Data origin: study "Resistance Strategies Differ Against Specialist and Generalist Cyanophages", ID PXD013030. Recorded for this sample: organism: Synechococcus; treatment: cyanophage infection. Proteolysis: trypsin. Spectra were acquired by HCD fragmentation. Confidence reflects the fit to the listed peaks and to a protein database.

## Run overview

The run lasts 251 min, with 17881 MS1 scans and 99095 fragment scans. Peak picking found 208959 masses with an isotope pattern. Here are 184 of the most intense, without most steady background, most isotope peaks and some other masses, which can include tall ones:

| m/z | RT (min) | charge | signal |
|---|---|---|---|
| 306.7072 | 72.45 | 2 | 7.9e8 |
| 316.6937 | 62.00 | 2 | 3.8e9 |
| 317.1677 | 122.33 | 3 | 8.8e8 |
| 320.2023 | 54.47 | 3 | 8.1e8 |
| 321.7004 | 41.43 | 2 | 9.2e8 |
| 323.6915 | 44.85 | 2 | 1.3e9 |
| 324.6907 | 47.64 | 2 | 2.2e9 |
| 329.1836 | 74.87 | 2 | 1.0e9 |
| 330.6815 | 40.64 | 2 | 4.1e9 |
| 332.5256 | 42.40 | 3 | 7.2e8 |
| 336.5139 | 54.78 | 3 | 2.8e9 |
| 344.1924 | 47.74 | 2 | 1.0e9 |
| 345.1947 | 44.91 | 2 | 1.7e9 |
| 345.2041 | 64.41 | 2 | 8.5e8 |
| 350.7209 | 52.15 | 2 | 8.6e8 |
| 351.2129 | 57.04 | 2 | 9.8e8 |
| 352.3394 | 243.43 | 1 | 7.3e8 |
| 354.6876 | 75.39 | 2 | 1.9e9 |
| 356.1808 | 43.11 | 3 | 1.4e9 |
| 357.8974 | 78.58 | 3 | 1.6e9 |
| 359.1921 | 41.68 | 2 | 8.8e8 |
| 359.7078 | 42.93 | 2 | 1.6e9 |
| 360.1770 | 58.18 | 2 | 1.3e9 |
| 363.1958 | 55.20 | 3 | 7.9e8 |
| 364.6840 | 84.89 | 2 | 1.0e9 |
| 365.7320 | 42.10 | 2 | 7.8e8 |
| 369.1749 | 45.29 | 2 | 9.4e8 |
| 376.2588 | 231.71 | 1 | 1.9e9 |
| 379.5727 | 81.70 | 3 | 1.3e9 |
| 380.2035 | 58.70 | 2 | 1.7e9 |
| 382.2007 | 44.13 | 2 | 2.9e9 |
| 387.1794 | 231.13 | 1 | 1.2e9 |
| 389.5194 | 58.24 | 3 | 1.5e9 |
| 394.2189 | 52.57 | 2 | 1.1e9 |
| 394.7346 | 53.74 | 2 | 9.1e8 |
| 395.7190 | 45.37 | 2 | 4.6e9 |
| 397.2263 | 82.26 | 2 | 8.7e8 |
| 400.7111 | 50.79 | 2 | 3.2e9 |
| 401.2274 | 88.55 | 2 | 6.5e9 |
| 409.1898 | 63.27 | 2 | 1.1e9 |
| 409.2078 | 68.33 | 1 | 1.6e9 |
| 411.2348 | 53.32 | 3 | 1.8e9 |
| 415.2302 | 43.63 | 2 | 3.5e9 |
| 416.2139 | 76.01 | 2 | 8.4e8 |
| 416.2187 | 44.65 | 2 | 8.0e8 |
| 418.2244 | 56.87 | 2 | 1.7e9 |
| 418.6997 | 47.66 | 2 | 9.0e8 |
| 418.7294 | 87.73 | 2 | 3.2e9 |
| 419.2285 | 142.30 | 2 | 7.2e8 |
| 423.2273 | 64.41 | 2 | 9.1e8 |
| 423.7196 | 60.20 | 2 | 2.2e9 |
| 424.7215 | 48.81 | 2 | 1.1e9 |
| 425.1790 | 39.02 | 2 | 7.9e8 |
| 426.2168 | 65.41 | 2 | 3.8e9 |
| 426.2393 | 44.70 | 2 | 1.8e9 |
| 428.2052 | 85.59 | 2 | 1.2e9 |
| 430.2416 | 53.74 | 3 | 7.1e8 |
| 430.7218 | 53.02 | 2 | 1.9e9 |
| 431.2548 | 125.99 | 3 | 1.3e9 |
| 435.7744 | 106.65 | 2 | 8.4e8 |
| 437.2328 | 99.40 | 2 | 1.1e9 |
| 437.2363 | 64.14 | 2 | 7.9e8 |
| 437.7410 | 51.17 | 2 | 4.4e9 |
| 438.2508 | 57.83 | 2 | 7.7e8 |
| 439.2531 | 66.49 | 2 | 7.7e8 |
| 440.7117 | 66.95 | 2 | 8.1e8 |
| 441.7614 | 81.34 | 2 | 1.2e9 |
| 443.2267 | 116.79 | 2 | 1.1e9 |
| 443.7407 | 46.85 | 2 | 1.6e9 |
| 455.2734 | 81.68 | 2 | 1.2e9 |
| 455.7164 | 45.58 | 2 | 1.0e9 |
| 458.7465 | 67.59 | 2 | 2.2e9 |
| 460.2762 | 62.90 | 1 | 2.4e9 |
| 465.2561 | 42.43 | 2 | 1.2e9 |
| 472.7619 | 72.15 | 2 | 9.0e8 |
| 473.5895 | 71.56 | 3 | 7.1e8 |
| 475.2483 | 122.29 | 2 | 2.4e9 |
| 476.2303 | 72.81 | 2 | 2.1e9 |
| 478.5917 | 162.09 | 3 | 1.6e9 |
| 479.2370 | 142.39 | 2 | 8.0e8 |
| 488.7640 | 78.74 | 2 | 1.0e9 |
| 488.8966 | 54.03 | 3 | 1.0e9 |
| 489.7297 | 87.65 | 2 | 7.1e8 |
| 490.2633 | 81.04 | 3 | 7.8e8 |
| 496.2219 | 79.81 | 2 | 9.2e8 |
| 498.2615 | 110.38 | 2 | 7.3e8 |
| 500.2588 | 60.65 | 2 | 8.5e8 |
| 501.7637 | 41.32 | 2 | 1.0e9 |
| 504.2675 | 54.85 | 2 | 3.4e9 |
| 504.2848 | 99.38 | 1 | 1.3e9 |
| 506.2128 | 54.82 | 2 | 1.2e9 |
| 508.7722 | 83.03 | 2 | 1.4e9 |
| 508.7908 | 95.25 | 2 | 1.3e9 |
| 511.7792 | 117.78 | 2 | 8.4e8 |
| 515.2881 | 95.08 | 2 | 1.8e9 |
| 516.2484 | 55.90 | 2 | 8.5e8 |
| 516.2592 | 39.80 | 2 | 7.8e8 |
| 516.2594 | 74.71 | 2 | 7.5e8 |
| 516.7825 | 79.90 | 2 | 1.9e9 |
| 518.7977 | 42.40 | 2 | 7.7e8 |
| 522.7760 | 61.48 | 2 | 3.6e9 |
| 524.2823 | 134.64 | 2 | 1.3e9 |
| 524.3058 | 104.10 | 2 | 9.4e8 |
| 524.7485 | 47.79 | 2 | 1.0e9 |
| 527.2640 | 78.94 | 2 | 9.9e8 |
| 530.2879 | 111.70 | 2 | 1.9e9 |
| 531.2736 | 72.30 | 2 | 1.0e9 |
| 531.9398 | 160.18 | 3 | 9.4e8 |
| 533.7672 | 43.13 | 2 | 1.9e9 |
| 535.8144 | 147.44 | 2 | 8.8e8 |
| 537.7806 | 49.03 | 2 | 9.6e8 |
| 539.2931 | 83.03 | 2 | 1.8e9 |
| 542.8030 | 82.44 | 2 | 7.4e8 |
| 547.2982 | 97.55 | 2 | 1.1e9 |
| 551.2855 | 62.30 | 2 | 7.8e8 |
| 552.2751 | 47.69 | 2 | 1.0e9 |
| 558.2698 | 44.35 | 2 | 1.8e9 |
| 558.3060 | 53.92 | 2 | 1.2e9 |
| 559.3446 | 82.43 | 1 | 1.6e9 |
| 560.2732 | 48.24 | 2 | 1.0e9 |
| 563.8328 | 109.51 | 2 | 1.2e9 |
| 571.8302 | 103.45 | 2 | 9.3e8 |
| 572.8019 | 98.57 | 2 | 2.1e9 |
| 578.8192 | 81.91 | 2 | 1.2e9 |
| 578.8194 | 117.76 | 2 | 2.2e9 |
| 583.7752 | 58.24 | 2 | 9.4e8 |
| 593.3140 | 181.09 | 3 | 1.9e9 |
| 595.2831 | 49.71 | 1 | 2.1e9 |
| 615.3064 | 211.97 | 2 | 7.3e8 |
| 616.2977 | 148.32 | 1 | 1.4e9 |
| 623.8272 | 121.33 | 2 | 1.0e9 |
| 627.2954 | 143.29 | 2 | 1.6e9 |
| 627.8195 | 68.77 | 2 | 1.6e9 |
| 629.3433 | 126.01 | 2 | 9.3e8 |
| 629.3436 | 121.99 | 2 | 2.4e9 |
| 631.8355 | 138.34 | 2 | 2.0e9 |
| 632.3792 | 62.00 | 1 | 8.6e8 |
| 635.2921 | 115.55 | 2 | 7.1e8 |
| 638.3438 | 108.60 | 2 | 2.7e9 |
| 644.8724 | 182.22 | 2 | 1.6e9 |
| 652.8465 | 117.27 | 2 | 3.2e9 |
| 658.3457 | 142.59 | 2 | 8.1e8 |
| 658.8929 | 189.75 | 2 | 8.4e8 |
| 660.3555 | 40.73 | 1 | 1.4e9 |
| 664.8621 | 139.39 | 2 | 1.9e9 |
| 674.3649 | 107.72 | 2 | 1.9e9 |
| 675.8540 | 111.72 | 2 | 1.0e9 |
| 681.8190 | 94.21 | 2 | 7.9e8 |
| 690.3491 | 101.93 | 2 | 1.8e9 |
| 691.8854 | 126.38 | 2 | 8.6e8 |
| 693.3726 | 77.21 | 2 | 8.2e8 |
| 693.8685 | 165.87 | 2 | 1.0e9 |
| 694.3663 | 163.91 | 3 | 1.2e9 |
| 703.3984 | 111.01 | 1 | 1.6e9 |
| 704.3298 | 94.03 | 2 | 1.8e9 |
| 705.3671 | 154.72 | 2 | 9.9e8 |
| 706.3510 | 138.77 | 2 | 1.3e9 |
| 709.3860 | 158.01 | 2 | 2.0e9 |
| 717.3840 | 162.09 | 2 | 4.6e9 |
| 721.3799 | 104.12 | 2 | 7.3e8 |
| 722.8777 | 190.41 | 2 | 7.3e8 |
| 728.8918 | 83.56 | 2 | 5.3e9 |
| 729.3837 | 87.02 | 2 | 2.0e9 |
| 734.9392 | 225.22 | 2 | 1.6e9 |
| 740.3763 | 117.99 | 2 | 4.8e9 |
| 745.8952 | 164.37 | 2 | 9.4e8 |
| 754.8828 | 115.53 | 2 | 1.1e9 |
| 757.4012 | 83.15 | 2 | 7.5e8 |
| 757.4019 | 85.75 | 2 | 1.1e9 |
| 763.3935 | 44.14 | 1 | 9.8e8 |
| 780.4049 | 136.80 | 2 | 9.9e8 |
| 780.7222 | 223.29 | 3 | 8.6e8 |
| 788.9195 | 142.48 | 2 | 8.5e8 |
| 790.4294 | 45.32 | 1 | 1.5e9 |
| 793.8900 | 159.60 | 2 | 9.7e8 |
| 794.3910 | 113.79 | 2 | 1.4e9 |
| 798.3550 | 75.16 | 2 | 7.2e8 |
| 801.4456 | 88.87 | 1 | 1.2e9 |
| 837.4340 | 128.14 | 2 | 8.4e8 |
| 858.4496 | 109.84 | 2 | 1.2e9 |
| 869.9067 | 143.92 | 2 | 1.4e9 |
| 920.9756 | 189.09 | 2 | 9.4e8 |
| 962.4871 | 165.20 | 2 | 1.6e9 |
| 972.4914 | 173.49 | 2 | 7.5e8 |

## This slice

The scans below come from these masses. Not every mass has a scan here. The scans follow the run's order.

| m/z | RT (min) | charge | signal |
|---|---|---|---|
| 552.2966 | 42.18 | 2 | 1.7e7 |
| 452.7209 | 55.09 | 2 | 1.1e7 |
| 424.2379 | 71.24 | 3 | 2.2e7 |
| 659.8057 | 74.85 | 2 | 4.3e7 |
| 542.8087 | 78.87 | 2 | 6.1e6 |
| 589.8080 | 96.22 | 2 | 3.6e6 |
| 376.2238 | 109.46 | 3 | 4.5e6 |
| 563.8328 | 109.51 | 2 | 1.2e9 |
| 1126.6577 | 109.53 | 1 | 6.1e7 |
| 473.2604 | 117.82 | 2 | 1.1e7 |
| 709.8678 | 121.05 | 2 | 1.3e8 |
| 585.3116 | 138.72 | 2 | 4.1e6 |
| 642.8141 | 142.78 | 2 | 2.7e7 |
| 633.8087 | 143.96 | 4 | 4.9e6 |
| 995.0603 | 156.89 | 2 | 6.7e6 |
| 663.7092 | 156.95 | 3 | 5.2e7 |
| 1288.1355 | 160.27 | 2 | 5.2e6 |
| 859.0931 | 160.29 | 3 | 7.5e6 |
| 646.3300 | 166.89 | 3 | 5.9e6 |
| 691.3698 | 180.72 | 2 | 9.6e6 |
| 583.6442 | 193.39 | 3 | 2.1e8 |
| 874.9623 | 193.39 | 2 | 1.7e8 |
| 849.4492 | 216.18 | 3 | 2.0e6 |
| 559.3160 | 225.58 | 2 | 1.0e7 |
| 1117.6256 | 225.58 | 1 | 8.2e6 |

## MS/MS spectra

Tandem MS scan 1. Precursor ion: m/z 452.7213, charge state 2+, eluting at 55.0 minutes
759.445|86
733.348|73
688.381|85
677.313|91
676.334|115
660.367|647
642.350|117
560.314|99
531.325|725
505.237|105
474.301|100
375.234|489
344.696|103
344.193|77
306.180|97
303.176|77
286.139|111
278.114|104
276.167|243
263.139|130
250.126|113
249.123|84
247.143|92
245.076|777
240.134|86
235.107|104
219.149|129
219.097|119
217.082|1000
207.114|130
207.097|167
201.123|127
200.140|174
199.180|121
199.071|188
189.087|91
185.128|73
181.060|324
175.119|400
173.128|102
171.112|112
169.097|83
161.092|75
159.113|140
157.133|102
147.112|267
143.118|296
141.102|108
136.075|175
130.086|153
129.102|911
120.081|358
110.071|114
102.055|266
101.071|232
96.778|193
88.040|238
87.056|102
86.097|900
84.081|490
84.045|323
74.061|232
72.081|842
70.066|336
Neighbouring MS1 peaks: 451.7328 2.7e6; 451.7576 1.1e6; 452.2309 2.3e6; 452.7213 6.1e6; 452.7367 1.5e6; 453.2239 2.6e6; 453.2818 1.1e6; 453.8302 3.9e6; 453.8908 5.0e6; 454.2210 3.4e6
Marked peaks:
immonium V	72.081
immonium T	74.061
immonium E-H2O	84.045
a1	88.040
immonium E	102.055
y1	175.119
a2	217.082
b2	245.076
y2	276.167
internal EGV	286.139
y3	375.234
y4	474.301
y5	531.325
y6-H2O	642.350
y6	660.367
Possible sequences:
1. DEEGVVTR (99%)

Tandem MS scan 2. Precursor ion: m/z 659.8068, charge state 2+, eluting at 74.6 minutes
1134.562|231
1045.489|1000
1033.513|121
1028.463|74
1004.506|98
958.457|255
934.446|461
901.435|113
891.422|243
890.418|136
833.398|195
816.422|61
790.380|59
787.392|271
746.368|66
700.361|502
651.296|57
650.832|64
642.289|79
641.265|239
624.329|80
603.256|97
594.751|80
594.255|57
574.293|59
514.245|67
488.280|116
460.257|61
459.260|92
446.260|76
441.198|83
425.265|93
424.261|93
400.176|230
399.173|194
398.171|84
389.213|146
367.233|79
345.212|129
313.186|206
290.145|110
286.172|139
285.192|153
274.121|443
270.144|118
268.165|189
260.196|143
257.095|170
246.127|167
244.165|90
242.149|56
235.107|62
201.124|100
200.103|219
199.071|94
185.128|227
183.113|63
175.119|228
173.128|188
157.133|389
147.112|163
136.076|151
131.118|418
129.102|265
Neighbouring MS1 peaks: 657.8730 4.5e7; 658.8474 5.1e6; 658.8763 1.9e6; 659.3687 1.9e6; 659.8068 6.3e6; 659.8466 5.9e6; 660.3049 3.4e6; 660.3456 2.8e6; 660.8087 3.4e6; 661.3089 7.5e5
Marked peaks:
y1	175.119
a2	246.127
b2	274.121
y2	290.145
y3	389.213
y4	488.280
y10-H2O++	514.245
y11-H2O++	594.255
y11-NH3++	594.751
prec-NH3++	651.296
y6	700.361
y7	787.392
y8	901.435
y9	958.457
y10-NH3	1028.463
y10	1045.489
Possible sequences:
1. LC(+57.02)SGNSPDVVDR (99%)

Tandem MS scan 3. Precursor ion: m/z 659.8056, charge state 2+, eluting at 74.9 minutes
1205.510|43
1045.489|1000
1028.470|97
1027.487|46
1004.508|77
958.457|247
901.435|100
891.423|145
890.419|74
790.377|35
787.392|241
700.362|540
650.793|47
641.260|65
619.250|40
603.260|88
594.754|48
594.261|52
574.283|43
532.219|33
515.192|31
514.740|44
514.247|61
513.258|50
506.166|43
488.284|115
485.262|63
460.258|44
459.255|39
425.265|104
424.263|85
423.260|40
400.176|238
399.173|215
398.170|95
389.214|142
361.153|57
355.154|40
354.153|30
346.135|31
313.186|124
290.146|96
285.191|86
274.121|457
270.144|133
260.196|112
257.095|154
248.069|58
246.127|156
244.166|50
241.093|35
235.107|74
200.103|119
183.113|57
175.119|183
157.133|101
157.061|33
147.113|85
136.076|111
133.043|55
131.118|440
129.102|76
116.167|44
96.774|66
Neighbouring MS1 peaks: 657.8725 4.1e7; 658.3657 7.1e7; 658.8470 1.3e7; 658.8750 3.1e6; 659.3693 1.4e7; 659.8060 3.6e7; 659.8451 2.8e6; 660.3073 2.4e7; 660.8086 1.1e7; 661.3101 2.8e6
Same precursor as scan 2 and at about the same time. The peaks in common include that scan's y2, y3, y4, y6, y7, y8, y9 and y10.
Marked peaks:
immonium C(cam)	133.043
y1	175.119
a2	246.127
internal C(+57.02)S	248.069
b2	274.121
y2	290.146
internal SGNS	346.135
b3	361.153
y3	389.214
y4	488.284
y10-H2O++	514.247
y10-NH3++	514.740
b5-NH3	515.192
b5	532.219
y11-H2O++	594.261
y11-NH3++	594.754
y11++	603.260
b6	619.250
prec-H2O++	650.793
y6	700.362
y7	787.392
y8	901.435
y9	958.457
y10-H2O	1027.487
y10-NH3	1028.470
y10	1045.489
y11	1205.510
Possible sequences:
1. LC(+57.02)SGNSPDVVDR (99%)

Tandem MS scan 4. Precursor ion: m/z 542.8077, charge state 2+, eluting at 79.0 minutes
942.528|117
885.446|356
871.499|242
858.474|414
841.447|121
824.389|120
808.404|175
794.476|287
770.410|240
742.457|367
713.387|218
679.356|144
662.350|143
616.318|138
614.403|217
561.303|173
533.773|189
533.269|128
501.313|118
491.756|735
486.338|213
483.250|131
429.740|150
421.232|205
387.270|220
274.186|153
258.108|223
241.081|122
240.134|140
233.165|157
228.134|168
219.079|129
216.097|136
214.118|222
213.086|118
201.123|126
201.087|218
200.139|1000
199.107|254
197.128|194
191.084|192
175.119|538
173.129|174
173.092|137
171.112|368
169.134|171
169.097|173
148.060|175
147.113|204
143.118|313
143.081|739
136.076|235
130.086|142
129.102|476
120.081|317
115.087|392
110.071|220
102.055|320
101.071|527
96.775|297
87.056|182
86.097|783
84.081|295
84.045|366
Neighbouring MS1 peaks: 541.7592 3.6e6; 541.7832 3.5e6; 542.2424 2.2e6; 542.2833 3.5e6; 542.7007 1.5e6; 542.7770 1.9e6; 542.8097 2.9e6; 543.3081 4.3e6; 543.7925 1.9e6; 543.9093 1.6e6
Marked peaks:
immonium E-H2O	84.045
immonium L/I	86.097
immonium Q	101.071
immonium E	102.055
a2	115.087
b2	143.081
y1	175.119
b3	214.118
y2	274.186
y3	387.270
y4	486.338
y5	614.403
y6	742.457
y7	871.499
y8	942.528
Possible sequences:
1. AAAEQQVLVR (99%)

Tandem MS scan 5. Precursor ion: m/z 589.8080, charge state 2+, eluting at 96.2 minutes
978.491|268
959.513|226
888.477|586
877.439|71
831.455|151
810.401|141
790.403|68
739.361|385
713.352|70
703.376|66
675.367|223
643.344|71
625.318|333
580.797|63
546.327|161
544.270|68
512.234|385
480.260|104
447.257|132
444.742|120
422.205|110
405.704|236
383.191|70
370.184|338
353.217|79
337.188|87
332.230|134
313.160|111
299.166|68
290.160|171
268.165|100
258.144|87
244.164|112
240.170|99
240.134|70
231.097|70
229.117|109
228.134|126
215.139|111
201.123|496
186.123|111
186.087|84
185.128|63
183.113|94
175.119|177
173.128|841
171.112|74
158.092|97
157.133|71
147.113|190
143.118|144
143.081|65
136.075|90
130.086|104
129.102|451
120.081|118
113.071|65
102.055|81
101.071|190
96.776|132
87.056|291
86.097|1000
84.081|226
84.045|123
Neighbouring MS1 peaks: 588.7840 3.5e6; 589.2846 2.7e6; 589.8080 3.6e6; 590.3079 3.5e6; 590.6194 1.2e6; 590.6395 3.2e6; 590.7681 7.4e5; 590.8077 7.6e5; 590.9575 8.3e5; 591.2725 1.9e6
Marked peaks:
immonium K-NH3	84.081
immonium L/I	86.097
y1-H2O	129.102
y1-NH3	130.086
y1	147.113
a2	173.128
b2-H2O	183.113
b2	201.123
y2	244.164
internal GLP	268.165
prec-H2O++	580.797
y7	703.376
y8	790.403
y9	877.439
y10	978.491
Possible sequences:
1. TVTSSGMTGLPK (99%)

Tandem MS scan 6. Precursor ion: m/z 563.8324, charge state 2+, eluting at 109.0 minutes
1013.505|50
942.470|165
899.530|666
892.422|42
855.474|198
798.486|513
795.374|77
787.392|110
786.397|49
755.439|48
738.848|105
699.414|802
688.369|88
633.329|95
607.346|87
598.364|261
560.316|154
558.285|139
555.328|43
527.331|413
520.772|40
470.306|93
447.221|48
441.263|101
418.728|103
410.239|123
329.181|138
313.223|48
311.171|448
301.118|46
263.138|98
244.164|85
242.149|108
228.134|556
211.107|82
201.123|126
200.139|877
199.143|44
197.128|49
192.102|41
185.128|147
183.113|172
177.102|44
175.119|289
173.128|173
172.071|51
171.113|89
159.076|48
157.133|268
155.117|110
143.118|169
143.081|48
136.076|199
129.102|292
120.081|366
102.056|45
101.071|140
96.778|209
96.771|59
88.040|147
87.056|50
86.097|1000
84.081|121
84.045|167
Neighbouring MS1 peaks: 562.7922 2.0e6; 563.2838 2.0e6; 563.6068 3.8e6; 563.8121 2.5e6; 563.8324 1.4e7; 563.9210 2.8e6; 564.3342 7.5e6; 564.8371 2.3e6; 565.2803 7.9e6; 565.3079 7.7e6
Marked peaks:
immonium L/I	86.097
a1	87.056
internal TV-CO	173.128
y1	175.119
internal TV-H2O	183.113
internal PV	197.128
internal VV	199.143
a2	200.139
internal TV	201.123
b2-NH3	211.107
b2	228.134
b3-H2O	311.171
b3	329.181
b4-H2O	410.239
y9-H2O++	441.263
y4	470.306
y5	527.331
y6	598.364
y7	699.414
y8	798.486
y9	899.530
Possible sequences:
1. NLTVTAGPVVR (99%)

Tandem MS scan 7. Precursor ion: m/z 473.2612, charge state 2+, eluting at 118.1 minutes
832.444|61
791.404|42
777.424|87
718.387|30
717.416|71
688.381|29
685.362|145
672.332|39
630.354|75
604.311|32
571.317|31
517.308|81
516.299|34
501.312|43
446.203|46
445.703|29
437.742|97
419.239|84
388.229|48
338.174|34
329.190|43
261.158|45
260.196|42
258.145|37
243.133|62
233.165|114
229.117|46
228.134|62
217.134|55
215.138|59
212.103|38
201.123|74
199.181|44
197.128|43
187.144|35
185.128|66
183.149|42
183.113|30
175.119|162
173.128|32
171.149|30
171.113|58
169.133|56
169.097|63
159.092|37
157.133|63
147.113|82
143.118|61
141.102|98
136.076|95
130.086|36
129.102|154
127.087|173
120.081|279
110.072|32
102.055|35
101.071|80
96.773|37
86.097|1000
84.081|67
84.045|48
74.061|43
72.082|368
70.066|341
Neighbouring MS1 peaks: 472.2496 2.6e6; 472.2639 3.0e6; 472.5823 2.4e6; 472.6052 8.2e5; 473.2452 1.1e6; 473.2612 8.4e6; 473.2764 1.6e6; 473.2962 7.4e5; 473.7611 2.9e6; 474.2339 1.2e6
Marked peaks:
immonium P	70.066
immonium E-H2O	84.045
immonium L/I	86.097
immonium E	102.055
immonium F	120.081
y1	175.119
a2	233.165
b2	261.158
y3	329.190
y5	571.317
y6	685.362
y7	832.444
Possible sequences:
1. LFNELGPR (60%)

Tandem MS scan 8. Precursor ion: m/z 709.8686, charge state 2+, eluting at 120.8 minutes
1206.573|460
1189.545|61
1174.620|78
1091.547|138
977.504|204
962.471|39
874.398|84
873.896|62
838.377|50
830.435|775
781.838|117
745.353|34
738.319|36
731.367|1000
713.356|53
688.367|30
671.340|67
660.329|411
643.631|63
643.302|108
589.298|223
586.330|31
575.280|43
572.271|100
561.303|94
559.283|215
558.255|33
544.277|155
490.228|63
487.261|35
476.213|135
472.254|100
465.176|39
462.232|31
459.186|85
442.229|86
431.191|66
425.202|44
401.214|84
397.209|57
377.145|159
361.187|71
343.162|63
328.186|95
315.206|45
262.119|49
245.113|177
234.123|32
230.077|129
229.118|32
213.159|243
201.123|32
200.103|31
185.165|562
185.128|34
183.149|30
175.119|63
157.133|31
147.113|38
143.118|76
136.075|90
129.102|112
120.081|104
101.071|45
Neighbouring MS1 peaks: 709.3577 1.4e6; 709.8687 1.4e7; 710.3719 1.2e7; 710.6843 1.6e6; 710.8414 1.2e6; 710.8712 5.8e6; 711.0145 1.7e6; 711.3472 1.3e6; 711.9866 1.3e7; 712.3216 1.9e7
Marked peaks:
immonium F	120.081
a2	185.165
internal ID-CO	201.123
b2	213.159
internal ID	229.118
internal DN	230.077
internal NF-CO	234.123
y2	245.113
internal NF	262.119
b3	328.186
internal IDN	343.162
internal NFV	361.187
internal DNF	377.145
y3	401.214
b4-NH3	425.202
b4	442.229
y4	472.254
internal DNFV	476.213
internal IDNF	490.228
y5	559.283
a5	561.303
b5-NH3	572.271
b5	589.298
y6-NH3	643.302
y6	660.329
b6-NH3	671.340
b6	688.367
y7-H2O	713.356
y7	731.367
y8	830.435
y9	977.504
y10	1091.547
b11	1174.620
y11-NH3	1189.545
y11	1206.573
Possible sequences:
1. VIDNFVATSARPE (99%)

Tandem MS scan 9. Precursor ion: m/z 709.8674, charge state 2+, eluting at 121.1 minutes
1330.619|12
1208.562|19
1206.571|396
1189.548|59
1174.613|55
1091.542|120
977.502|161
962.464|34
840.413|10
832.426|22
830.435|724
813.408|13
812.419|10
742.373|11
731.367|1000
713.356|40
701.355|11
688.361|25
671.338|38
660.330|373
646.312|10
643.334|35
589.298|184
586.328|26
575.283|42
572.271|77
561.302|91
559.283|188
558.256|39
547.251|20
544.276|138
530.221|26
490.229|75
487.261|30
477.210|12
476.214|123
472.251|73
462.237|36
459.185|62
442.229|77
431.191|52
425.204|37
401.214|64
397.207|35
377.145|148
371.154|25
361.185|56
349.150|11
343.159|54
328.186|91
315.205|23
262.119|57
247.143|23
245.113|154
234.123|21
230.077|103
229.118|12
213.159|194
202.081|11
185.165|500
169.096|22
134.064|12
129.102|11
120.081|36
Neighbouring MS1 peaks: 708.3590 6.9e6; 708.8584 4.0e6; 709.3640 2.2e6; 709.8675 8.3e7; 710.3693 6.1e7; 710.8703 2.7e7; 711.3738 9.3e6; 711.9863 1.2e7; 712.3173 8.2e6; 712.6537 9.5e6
The same precursor as scan 8 and at about the same time. The peaks in common include scan 8's y4, y5, y6, y7, y8, y9, y10 and y11.
Marked peaks:
immonium F	120.081
a2	185.165
internal DN-CO	202.081
b2	213.159
internal ID	229.118
internal DN	230.077
internal NF-CO	234.123
y2	245.113
internal FV	247.143
internal NF	262.119
b3	328.186
internal IDN	343.159
internal NFV	361.185
internal DNF	377.145
y3	401.214
b4-NH3	425.204
b4	442.229
y4	472.251
internal DNFV	476.214
internal IDNF	490.229
y5	559.283
a5	561.302
b5-NH3	572.271
b5	589.298
y6	660.330
b6-NH3	671.338
b6	688.361
prec-NH3++	701.355
y7-H2O	713.356
y7	731.367
b7-NH3	742.373
y8-H2O	812.419
y8-NH3	813.408
y8	830.435
y9	977.502
y10	1091.542
b11	1174.613
y11-NH3	1189.548
y11	1206.571
Possible sequences:
1. VIDNFVATSARPE (99%)

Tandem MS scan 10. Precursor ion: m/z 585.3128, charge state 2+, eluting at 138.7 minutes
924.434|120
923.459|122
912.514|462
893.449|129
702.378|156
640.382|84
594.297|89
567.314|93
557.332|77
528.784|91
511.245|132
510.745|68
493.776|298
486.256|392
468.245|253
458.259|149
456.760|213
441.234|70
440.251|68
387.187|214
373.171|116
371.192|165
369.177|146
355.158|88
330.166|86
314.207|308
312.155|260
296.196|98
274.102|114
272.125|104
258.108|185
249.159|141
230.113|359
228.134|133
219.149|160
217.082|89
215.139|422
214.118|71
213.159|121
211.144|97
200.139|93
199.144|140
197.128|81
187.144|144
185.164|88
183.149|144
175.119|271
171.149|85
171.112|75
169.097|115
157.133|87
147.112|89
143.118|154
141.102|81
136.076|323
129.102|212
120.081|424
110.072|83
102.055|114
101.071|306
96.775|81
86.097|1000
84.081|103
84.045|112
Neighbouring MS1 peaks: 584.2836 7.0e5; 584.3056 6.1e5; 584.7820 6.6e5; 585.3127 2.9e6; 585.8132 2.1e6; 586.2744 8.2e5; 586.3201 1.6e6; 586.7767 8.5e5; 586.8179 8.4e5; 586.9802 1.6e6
Marked peaks:
immonium E-H2O	84.045
immonium L/I	86.097
a1	101.071
immonium E	102.055
y1	175.119
a2	230.113
b2	258.108
b3	355.158
a4	440.251
y8++	456.760
b4	468.245
y6	702.378
y8	912.514
Possible sequences:
1. (+57.02)-AEPLGIDLER (25%)

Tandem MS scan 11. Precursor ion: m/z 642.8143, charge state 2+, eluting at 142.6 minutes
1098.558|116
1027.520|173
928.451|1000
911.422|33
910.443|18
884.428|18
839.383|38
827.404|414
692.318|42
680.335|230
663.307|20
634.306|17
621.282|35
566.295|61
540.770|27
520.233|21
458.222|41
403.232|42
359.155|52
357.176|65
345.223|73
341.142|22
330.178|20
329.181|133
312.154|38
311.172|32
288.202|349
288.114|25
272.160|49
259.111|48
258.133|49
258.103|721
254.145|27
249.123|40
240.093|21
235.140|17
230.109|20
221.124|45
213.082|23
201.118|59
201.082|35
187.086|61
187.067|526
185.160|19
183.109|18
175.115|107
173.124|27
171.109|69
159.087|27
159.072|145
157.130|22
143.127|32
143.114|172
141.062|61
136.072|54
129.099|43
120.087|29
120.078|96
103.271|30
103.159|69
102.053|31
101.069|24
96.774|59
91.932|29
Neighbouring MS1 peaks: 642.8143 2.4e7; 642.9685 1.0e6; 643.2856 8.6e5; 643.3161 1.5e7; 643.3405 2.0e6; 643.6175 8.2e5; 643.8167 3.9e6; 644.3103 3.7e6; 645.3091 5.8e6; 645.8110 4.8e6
Marked peaks:
internal TF	249.123
internal AVT	272.160
y2	288.202
a4	329.181
b4	357.176
y3	403.232
b5	458.222
y4	566.295
prec-NH3++	634.306
y5-NH3	663.307
y5	680.335
y6	827.404
y7-H2O	910.443
y7-NH3	911.422
y7	928.451
y8	1027.520
y9	1098.558
Possible sequences:
1. GEAVTFNYDLR (99%)

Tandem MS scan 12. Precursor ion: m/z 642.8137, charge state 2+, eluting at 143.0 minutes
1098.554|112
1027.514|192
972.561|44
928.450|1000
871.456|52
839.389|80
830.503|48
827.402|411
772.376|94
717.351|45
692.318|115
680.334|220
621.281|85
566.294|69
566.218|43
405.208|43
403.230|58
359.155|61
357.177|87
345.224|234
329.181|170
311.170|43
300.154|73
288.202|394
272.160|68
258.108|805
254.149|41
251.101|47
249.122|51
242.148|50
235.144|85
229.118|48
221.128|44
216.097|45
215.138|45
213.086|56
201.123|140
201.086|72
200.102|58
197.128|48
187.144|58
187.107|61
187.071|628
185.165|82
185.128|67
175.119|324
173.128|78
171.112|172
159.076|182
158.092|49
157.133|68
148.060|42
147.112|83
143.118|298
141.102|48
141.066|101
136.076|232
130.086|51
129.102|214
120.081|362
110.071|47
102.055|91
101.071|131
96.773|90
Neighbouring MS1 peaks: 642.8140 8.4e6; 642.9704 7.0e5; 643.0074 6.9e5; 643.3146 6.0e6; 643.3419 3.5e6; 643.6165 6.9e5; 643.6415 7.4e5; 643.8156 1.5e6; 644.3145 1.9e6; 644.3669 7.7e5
Same precursor as scan 11 and at about the same time. Shared peaks include scan 11's y2, y3, y4, y5, y6, y7, y8 and y9.
Marked peaks:
immonium E	102.055
immonium F	120.081
immonium Y	136.076
internal AV-CO	143.118
y1-NH3	158.092
a2	159.076
internal AV	171.112
internal VT-CO	173.128
y1	175.119
b2	187.071
internal EA	201.086
internal VT	201.123
internal TF-CO	221.128
internal DL	229.118
internal TF	249.122
internal AVT-H2O	254.149
b3	258.108
internal AVT	272.160
y2	288.202
internal EAV	300.154
a4	329.181
b4	357.177
y3	403.230
y4	566.294
y5	680.334
y6	827.402
y7	928.450
y8	1027.514
y9	1098.554
Possible sequences:
1. GEAVTFNYDLR (99%)

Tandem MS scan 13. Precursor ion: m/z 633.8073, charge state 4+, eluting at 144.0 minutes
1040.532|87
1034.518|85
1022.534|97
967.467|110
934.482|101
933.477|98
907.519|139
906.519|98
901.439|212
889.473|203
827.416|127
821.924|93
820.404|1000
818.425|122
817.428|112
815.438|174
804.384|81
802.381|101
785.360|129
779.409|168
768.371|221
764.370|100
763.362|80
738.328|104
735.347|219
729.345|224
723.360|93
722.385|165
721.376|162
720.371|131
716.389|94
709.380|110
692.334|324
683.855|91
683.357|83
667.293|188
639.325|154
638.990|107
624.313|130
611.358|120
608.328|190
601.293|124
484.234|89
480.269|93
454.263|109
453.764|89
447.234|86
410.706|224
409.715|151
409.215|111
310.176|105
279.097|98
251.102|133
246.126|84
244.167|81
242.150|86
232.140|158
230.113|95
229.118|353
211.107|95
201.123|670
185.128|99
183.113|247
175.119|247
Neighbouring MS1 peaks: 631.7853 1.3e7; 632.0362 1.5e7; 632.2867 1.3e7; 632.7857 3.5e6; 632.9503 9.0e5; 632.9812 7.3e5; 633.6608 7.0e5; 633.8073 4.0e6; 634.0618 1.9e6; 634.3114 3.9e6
Marked peaks:
y1	175.119
a2	201.123
b2-H2O	211.107
b2	229.118
internal QL	242.150
b3-H2O	310.176
y8++	410.706
internal LKPD	454.263
y4	480.269
y16+++	601.293
y6	608.328
y17+++	638.990
y17+++ 13C	639.325
y18+++	692.334
y13++	709.380
y19+++	735.347
y20+++	768.371
y8	820.404
y16++	901.439
Possible sequences:
1. EVVEC(+57.02)IC(+57.02)SHLDQLKPDGAPHAR isolated at M+1 (99%)

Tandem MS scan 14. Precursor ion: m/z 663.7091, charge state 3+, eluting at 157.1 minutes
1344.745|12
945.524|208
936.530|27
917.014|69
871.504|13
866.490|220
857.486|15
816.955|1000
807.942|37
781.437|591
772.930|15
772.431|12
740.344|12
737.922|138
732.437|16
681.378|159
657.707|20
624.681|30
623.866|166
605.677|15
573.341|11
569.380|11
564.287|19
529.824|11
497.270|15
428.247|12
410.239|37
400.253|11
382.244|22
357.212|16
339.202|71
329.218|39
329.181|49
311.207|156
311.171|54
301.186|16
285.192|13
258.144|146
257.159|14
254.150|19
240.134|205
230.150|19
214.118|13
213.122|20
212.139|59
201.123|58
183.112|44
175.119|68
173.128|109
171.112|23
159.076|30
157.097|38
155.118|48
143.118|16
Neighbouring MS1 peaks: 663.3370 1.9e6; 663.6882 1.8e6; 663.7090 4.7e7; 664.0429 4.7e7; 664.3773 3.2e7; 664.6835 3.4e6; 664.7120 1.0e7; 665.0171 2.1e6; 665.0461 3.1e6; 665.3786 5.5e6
Marked peaks:
internal VA-CO	143.118
b2	157.097
internal GT	159.076
internal VA	171.112
internal TV-CO	173.128
y1	175.119
internal TV-H2O	183.112
internal TV	201.123
a3	230.150
b3-H2O	240.134
y2-NH3	257.159
b3	258.144
y5++	285.192
internal GTVA	329.181
a4	329.218
b4-H2O	339.202
b4	357.212
a5	400.253
b5-H2O	410.239
b5	428.247
b6-H2O	497.270
y9++	529.824
y5	569.380
y10++	573.341
y11++	623.866
prec-H2O+++	657.707
y12++	681.378
y6	732.437
y13++	737.922
y14-H2O++	772.431
y14-NH3++	772.930
y14++	781.437
y15++	816.955
y16-H2O++	857.486
y16++	866.490
y17++	917.014
y18++	945.524
Possible sequences:
1. VGTVASIDTSGIRYPVVVR (99%)

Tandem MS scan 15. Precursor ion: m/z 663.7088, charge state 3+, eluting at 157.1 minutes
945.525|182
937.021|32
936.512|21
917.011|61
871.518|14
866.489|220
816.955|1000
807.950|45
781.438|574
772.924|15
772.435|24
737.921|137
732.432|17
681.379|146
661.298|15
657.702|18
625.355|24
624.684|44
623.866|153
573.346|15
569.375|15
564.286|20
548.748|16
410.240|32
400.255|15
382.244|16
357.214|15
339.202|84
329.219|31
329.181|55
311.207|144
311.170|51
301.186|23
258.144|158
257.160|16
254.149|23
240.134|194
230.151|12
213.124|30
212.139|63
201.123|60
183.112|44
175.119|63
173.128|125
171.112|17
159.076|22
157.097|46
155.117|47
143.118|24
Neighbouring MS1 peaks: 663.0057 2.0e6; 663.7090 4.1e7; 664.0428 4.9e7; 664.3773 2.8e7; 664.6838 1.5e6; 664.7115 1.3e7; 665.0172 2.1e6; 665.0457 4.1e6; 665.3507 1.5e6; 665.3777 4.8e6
The same precursor as scan 14 and at about the same time. The peaks in common include scan 14's y11++, y12++, y13++, y14++, y15++, y16++, y17++ and y18++.
Marked peaks:
internal VA-CO	143.118
b2	157.097
internal GT	159.076
internal VA	171.112
internal TV-CO	173.128
y1	175.119
internal TV-H2O	183.112
internal TV	201.123
a3	230.151
b3-H2O	240.134
y2-NH3	257.160
b3	258.144
internal GTVA	329.181
a4	329.219
b4-H2O	339.202
b4	357.214
b5-H2O	410.240
y5	569.375
y10++	573.346
y11++	623.866
prec-H2O+++	657.702
y12++	681.379
y6	732.432
y13++	737.921
y14-H2O++	772.435
y14-NH3++	772.924
y14++	781.438
y15-H2O++	807.950
y15++	816.955
y16++	866.489
y7-NH3	871.518
y17++	917.011
y18-H2O++	936.512
y18-H2O++ 13C	937.021
y18++	945.525
Possible sequences:
1. VGTVASIDTSGIRYPVVVR (99%)

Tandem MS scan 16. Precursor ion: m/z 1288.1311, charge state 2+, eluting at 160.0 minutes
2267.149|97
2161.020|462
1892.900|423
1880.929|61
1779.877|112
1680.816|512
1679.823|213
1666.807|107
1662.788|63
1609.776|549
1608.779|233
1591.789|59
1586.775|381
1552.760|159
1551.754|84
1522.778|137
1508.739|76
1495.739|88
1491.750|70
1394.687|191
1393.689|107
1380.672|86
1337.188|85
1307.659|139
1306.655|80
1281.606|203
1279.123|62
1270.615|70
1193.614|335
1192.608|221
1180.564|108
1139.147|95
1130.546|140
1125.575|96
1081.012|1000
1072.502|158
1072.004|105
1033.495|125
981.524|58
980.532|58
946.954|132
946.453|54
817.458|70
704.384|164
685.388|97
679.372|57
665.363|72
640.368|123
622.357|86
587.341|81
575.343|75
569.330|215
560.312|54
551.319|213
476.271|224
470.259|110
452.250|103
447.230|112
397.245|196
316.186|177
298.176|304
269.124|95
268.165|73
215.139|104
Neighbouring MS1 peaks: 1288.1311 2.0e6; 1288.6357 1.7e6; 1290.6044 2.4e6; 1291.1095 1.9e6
Marked peaks:
b2	215.139
internal PGN	269.124
b3-H2O	298.176
b3	316.186
b4-H2O	397.245
y4	447.230
b6-H2O	551.319
y5	560.312
b6	569.330
b7-H2O	665.363
y8	946.453
y17++	946.954
y9	1033.495
y20-H2O++	1072.004
y20-NH3++	1072.502
y20++	1081.012
y21++	1130.546
y10	1180.564
prec-H2O++	1279.123
y11	1281.606
y12	1380.672
y13	1508.739
y14-H2O	1591.789
y14	1609.776
y15	1666.807
y17	1892.900
y20	2161.020
Possible sequences:
1. TLTVPGNPEGTQVTFSEQEINTGR (99%)

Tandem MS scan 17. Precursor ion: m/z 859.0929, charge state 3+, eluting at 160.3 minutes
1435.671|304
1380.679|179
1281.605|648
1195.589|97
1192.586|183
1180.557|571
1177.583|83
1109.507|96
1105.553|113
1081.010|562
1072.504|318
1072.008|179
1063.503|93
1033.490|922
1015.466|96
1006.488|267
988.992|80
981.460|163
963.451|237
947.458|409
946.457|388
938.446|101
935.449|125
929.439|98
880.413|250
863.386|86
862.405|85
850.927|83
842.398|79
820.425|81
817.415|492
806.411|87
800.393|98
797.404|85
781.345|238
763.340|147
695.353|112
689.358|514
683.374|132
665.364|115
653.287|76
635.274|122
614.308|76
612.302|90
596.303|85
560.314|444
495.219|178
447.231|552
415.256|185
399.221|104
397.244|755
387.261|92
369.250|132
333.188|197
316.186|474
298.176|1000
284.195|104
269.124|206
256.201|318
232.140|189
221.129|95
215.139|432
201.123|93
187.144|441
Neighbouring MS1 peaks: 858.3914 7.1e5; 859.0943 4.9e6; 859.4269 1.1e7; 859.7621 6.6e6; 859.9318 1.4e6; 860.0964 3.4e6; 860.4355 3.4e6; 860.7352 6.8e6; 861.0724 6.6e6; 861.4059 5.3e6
Same neutral mass as scan 16, at another charge and at about the same time. The peaks in common include that scan's y4, y5, y8, y9, y10, y11, y12 and y20++.
Marked peaks:
a2	187.144
internal TV	201.123
b2	215.139
y2	232.140
internal PGN	269.124
b3-H2O	298.176
b3	316.186
y3	333.188
a4	387.261
b4-H2O	397.244
b4	415.256
y4	447.231
internal PGNPE	495.219
y5	560.314
internal PEGTQV	612.302
b7-H2O	665.364
b7	683.374
y6	689.358
y7-NH3	800.393
y7	817.415
y8-NH3	929.439
y17-NH3++	938.446
y8	946.457
y8 13C	947.458
y9	1033.490
y20-H2O++	1072.008
y20-NH3++	1072.504
y20++	1081.010
b12-H2O	1177.583
y10	1180.557
b12	1195.589
y11	1281.605
y12	1380.679
Possible sequences:
1. TLTVPGNPEGTQVTFSEQEINTGR (99%)

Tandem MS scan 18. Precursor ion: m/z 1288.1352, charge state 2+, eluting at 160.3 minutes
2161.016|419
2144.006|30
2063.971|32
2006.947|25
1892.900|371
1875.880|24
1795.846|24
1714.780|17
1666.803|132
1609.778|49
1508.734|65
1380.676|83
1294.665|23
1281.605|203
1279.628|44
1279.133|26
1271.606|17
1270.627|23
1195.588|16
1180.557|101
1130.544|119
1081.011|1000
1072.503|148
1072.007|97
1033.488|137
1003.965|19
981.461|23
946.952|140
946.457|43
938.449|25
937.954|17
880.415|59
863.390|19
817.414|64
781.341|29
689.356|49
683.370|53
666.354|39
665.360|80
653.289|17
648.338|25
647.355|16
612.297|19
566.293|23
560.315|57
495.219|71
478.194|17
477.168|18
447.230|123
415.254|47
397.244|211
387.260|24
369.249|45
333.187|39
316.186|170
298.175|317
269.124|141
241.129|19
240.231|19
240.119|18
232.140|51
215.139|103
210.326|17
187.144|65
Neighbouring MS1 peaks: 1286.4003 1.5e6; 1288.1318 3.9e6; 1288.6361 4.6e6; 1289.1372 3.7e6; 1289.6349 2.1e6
Same neutral mass as scan 17, at another charge and at about the same time. Shared peaks include scan 17's y6, y7, y8, y9, y10, y11, y12 and y20++.
Marked peaks:
a2	187.144
b2	215.139
y2	232.140
internal PGN	269.124
b3-H2O	298.175
b3	316.186
y3	333.187
a4	387.260
b4-H2O	397.244
b4	415.254
y4	447.230
internal PGNPE	495.219
y5	560.315
internal PEGTQV	612.297
b7-H2O	665.360
b7	683.370
y6	689.356
y7	817.414
y17-H2O++	937.954
y17-H2O++ 13C	938.449
y8	946.457
y17++	946.952
y18++	1003.965
y9	1033.488
y20-H2O++	1072.007
y20-NH3++	1072.503
y20++	1081.011
y21++	1130.544
y10	1180.557
b12	1195.588
prec-H2O++	1279.133
prec-NH3++	1279.628
y11	1281.605
b13	1294.665
y12	1380.676
y13	1508.734
y14	1609.778
y15	1666.803
y16	1795.846
y17-NH3	1875.880
y17	1892.900
y18	2006.947
y19	2063.971
y20	2161.016
Possible sequences:
1. TLTVPGNPEGTQVTFSEQEINTGR (99%)

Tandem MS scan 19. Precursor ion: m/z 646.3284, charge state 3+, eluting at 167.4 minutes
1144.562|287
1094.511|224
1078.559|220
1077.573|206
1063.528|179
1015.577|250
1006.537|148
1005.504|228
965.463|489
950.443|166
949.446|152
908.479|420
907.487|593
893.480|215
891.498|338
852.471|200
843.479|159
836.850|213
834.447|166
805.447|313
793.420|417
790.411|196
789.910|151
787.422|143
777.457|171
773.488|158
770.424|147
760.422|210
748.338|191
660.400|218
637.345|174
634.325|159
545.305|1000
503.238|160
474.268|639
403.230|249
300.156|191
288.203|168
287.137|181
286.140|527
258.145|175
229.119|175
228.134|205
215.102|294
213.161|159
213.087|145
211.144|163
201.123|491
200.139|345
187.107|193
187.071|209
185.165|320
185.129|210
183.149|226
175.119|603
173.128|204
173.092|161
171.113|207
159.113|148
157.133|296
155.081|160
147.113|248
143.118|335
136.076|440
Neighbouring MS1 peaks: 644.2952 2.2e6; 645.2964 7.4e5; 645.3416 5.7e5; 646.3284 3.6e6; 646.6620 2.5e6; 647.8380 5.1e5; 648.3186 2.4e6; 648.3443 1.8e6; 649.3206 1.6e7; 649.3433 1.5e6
Marked peaks:
y1	175.119
internal VEG	286.140
y2-NH3	287.137
internal AVE	300.156
y3	403.230
y4	474.268
y5	545.305
y7	793.420
b9	843.479
y9	965.463
y10	1094.511
b12	1144.562
Possible sequences:
1. IKGPFGGSVEGDFTAAVER (90%)

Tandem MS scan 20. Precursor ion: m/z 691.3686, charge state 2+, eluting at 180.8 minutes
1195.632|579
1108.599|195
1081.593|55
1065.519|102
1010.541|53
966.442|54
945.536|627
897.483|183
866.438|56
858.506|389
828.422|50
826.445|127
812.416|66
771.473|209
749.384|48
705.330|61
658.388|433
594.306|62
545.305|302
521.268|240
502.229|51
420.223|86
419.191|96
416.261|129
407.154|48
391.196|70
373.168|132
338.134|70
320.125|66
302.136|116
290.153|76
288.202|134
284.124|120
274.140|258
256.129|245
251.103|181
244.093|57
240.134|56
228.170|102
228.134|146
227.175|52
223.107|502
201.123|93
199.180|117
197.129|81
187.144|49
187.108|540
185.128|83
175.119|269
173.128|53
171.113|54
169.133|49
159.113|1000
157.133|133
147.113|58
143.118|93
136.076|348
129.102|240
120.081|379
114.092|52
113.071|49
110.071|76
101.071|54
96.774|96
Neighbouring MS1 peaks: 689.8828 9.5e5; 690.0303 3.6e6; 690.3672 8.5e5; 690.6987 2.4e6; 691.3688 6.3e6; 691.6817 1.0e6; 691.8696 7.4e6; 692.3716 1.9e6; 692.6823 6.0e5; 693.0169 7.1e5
Marked peaks:
immonium Q	101.071
immonium Y	136.076
a2	159.113
internal SL-CO	173.128
y1	175.119
b2	187.108
internal LL-CO	199.180
internal SL	201.123
internal SY-CO	223.107
internal LL	227.175
internal SY	251.103
b3-H2O	256.129
b3	274.140
y2	288.202
internal SYS-H2O	320.125
internal SYS	338.134
y3	416.261
b4-H2O	419.191
y4	545.305
y5	658.388
y6	771.473
y7	858.506
y8	945.536
y9	1108.599
y10	1195.632
Possible sequences:
1. SVSYSSLLEQIR (99%)

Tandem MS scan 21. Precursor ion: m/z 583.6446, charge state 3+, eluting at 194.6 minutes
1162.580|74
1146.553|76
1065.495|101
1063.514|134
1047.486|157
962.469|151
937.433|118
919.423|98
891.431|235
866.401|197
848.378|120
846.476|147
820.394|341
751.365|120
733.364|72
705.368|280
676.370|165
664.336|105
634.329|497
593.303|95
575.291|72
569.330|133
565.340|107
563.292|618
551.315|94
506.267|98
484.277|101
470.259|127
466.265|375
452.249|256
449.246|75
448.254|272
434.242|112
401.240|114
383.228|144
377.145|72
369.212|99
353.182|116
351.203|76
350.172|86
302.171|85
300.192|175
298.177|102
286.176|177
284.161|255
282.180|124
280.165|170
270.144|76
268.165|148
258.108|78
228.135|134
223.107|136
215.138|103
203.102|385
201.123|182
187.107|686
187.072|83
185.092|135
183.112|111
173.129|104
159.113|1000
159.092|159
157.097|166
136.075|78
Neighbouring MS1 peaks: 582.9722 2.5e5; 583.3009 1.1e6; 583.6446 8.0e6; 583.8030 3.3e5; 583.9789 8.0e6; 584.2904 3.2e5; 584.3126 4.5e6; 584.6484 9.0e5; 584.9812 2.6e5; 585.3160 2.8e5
Marked peaks:
a2	159.113
internal VT-CO	173.129
internal VT-H2O	183.112
y2-H2O	185.092
internal AD	187.072
b2	187.107
internal VT	201.123
y2	203.102
internal AAD	258.108
b3-H2O	268.165
internal VVT-H2O	282.180
internal VTT-H2O	284.161
b3	286.176
internal VVT	300.192
internal VTT	302.171
y3	350.172
b4-H2O	369.212
internal VVTT	401.240
b5-H2O	470.259
y4	506.267
y5	563.292
b6-H2O	569.330
y6	634.329
y7	705.368
y8	820.394
y9	891.431
y10	962.469
y11	1063.514
y12	1162.580
Possible sequences:
1. SVVTTVVTAADAAGRFPS (99%)

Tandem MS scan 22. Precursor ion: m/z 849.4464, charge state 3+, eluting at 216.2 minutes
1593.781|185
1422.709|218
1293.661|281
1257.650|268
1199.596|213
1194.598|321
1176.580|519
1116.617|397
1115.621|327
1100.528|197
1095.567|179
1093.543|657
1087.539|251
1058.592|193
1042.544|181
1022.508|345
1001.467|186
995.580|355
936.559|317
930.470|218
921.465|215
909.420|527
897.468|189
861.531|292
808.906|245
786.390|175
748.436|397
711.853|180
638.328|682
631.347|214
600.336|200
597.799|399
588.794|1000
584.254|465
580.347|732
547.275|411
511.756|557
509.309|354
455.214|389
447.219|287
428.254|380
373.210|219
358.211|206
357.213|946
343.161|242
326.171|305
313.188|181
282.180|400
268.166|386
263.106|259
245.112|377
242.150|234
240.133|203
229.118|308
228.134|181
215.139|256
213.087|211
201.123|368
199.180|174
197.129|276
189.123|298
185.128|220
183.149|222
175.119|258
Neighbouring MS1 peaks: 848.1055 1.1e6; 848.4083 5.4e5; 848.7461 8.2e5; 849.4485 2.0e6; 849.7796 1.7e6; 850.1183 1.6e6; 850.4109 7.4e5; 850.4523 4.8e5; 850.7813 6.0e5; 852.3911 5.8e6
Marked peaks:
internal LA	185.128
y2	189.123
internal PV	197.129
internal TV	201.123
internal LD	229.118
internal APA	240.133
y3-H2O	242.150
internal PVA	268.166
internal PAI	282.180
internal ALQ	313.188
internal PLD	326.171
y4	357.213
internal FPL	358.211
y5	428.254
b8++	455.214
internal PVALQ	509.309
b9++	511.756
b10++	547.275
internal PVALQA	580.347
b5	584.254
b11-H2O++	588.794
b11++	597.799
b12-H2O++	638.328
b13++	711.853
b8	909.420
b18-H2O++	930.470
y10	936.559
b9	1022.508
b10	1093.543
b21++	1095.567
b11-H2O	1176.580
b11	1194.598
b12	1293.661
b13	1422.709
Possible sequences:
1. NAHNFPLDLATVESTPVALQAPAIG (90%)

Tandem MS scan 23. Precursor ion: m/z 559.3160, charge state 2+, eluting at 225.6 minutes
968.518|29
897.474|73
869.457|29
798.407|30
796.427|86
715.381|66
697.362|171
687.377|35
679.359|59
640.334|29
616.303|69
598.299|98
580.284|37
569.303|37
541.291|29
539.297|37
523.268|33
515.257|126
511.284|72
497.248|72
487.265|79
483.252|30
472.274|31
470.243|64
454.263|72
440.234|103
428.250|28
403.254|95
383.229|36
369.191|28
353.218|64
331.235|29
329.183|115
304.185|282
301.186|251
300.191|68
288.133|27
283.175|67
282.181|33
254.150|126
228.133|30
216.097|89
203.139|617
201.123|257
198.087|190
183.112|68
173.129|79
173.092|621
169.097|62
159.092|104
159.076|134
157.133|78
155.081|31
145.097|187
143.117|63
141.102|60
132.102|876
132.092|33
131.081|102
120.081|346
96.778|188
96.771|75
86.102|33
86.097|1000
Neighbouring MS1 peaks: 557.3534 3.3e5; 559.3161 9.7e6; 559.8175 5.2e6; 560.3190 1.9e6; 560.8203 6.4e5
Marked peaks:
immonium L/I	86.097
a2	131.081
y1	132.102
internal TA-CO	145.097
internal TA-H2O	155.081
b2	159.076
immonium W	159.092
internal TA	173.092
internal TV-CO	173.129
internal TV-H2O	183.112
b3-H2O	198.087
internal TV	201.123
y2	203.139
b3	216.097
internal TVV-H2O	282.181
internal WT	288.133
internal TVV	300.191
a4	301.186
y3	304.185
b4	329.183
y4	403.254
a5	487.265
b5-H2O	497.248
b5	515.257
b6-H2O	598.299
b6	616.303
a7	687.377
b7-H2O	697.362
b7	715.381
b8-H2O	796.427
b9-H2O	897.474
b10-H2O	968.518
Possible sequences:
1. GTGLWTVVTAL (99%)

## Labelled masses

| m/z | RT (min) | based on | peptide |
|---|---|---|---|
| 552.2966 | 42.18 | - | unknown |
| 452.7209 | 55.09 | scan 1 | DEEGVVTR |
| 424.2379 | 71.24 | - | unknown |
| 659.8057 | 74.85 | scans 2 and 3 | LC(+57.02)SGNSPDVVDR |
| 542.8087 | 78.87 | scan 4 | AAAEQQVLVR |
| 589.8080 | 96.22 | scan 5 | TVTSSGMTGLPK |
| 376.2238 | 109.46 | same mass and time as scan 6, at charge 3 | NLTVTAGPVVR |
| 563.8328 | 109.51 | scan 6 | NLTVTAGPVVR |
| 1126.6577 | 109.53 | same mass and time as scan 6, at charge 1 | NLTVTAGPVVR |
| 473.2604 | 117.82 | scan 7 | LFNELGPR (uncertain) |
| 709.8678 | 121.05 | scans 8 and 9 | VIDNFVATSARPE |
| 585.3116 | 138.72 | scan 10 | (+57.02)-AEPLGIDLER (only a guess) |
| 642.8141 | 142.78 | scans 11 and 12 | GEAVTFNYDLR |
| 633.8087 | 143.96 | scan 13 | EVVEC(+57.02)IC(+57.02)SHLDQLKPDGAPHAR isolated at M+1 |
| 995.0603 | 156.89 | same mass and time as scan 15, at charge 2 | VGTVASIDTSGIRYPVVVR |
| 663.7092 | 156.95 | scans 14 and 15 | VGTVASIDTSGIRYPVVVR |
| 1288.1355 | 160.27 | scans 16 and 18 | TLTVPGNPEGTQVTFSEQEINTGR |
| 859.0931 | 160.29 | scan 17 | TLTVPGNPEGTQVTFSEQEINTGR |
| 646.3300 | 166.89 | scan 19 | IKGPFGGSVEGDFTAAVER |
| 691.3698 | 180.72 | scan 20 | SVSYSSLLEQIR |
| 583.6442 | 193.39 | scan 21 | SVVTTVVTAADAAGRFPS |
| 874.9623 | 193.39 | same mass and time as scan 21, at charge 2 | SVVTTVVTAADAAGRFPS |
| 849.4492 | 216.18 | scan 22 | NAHNFPLDLATVESTPVALQAPAIG |
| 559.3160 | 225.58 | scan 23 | GTGLWTVVTAL |
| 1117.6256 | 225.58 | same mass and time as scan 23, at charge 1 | GTGLWTVVTAL |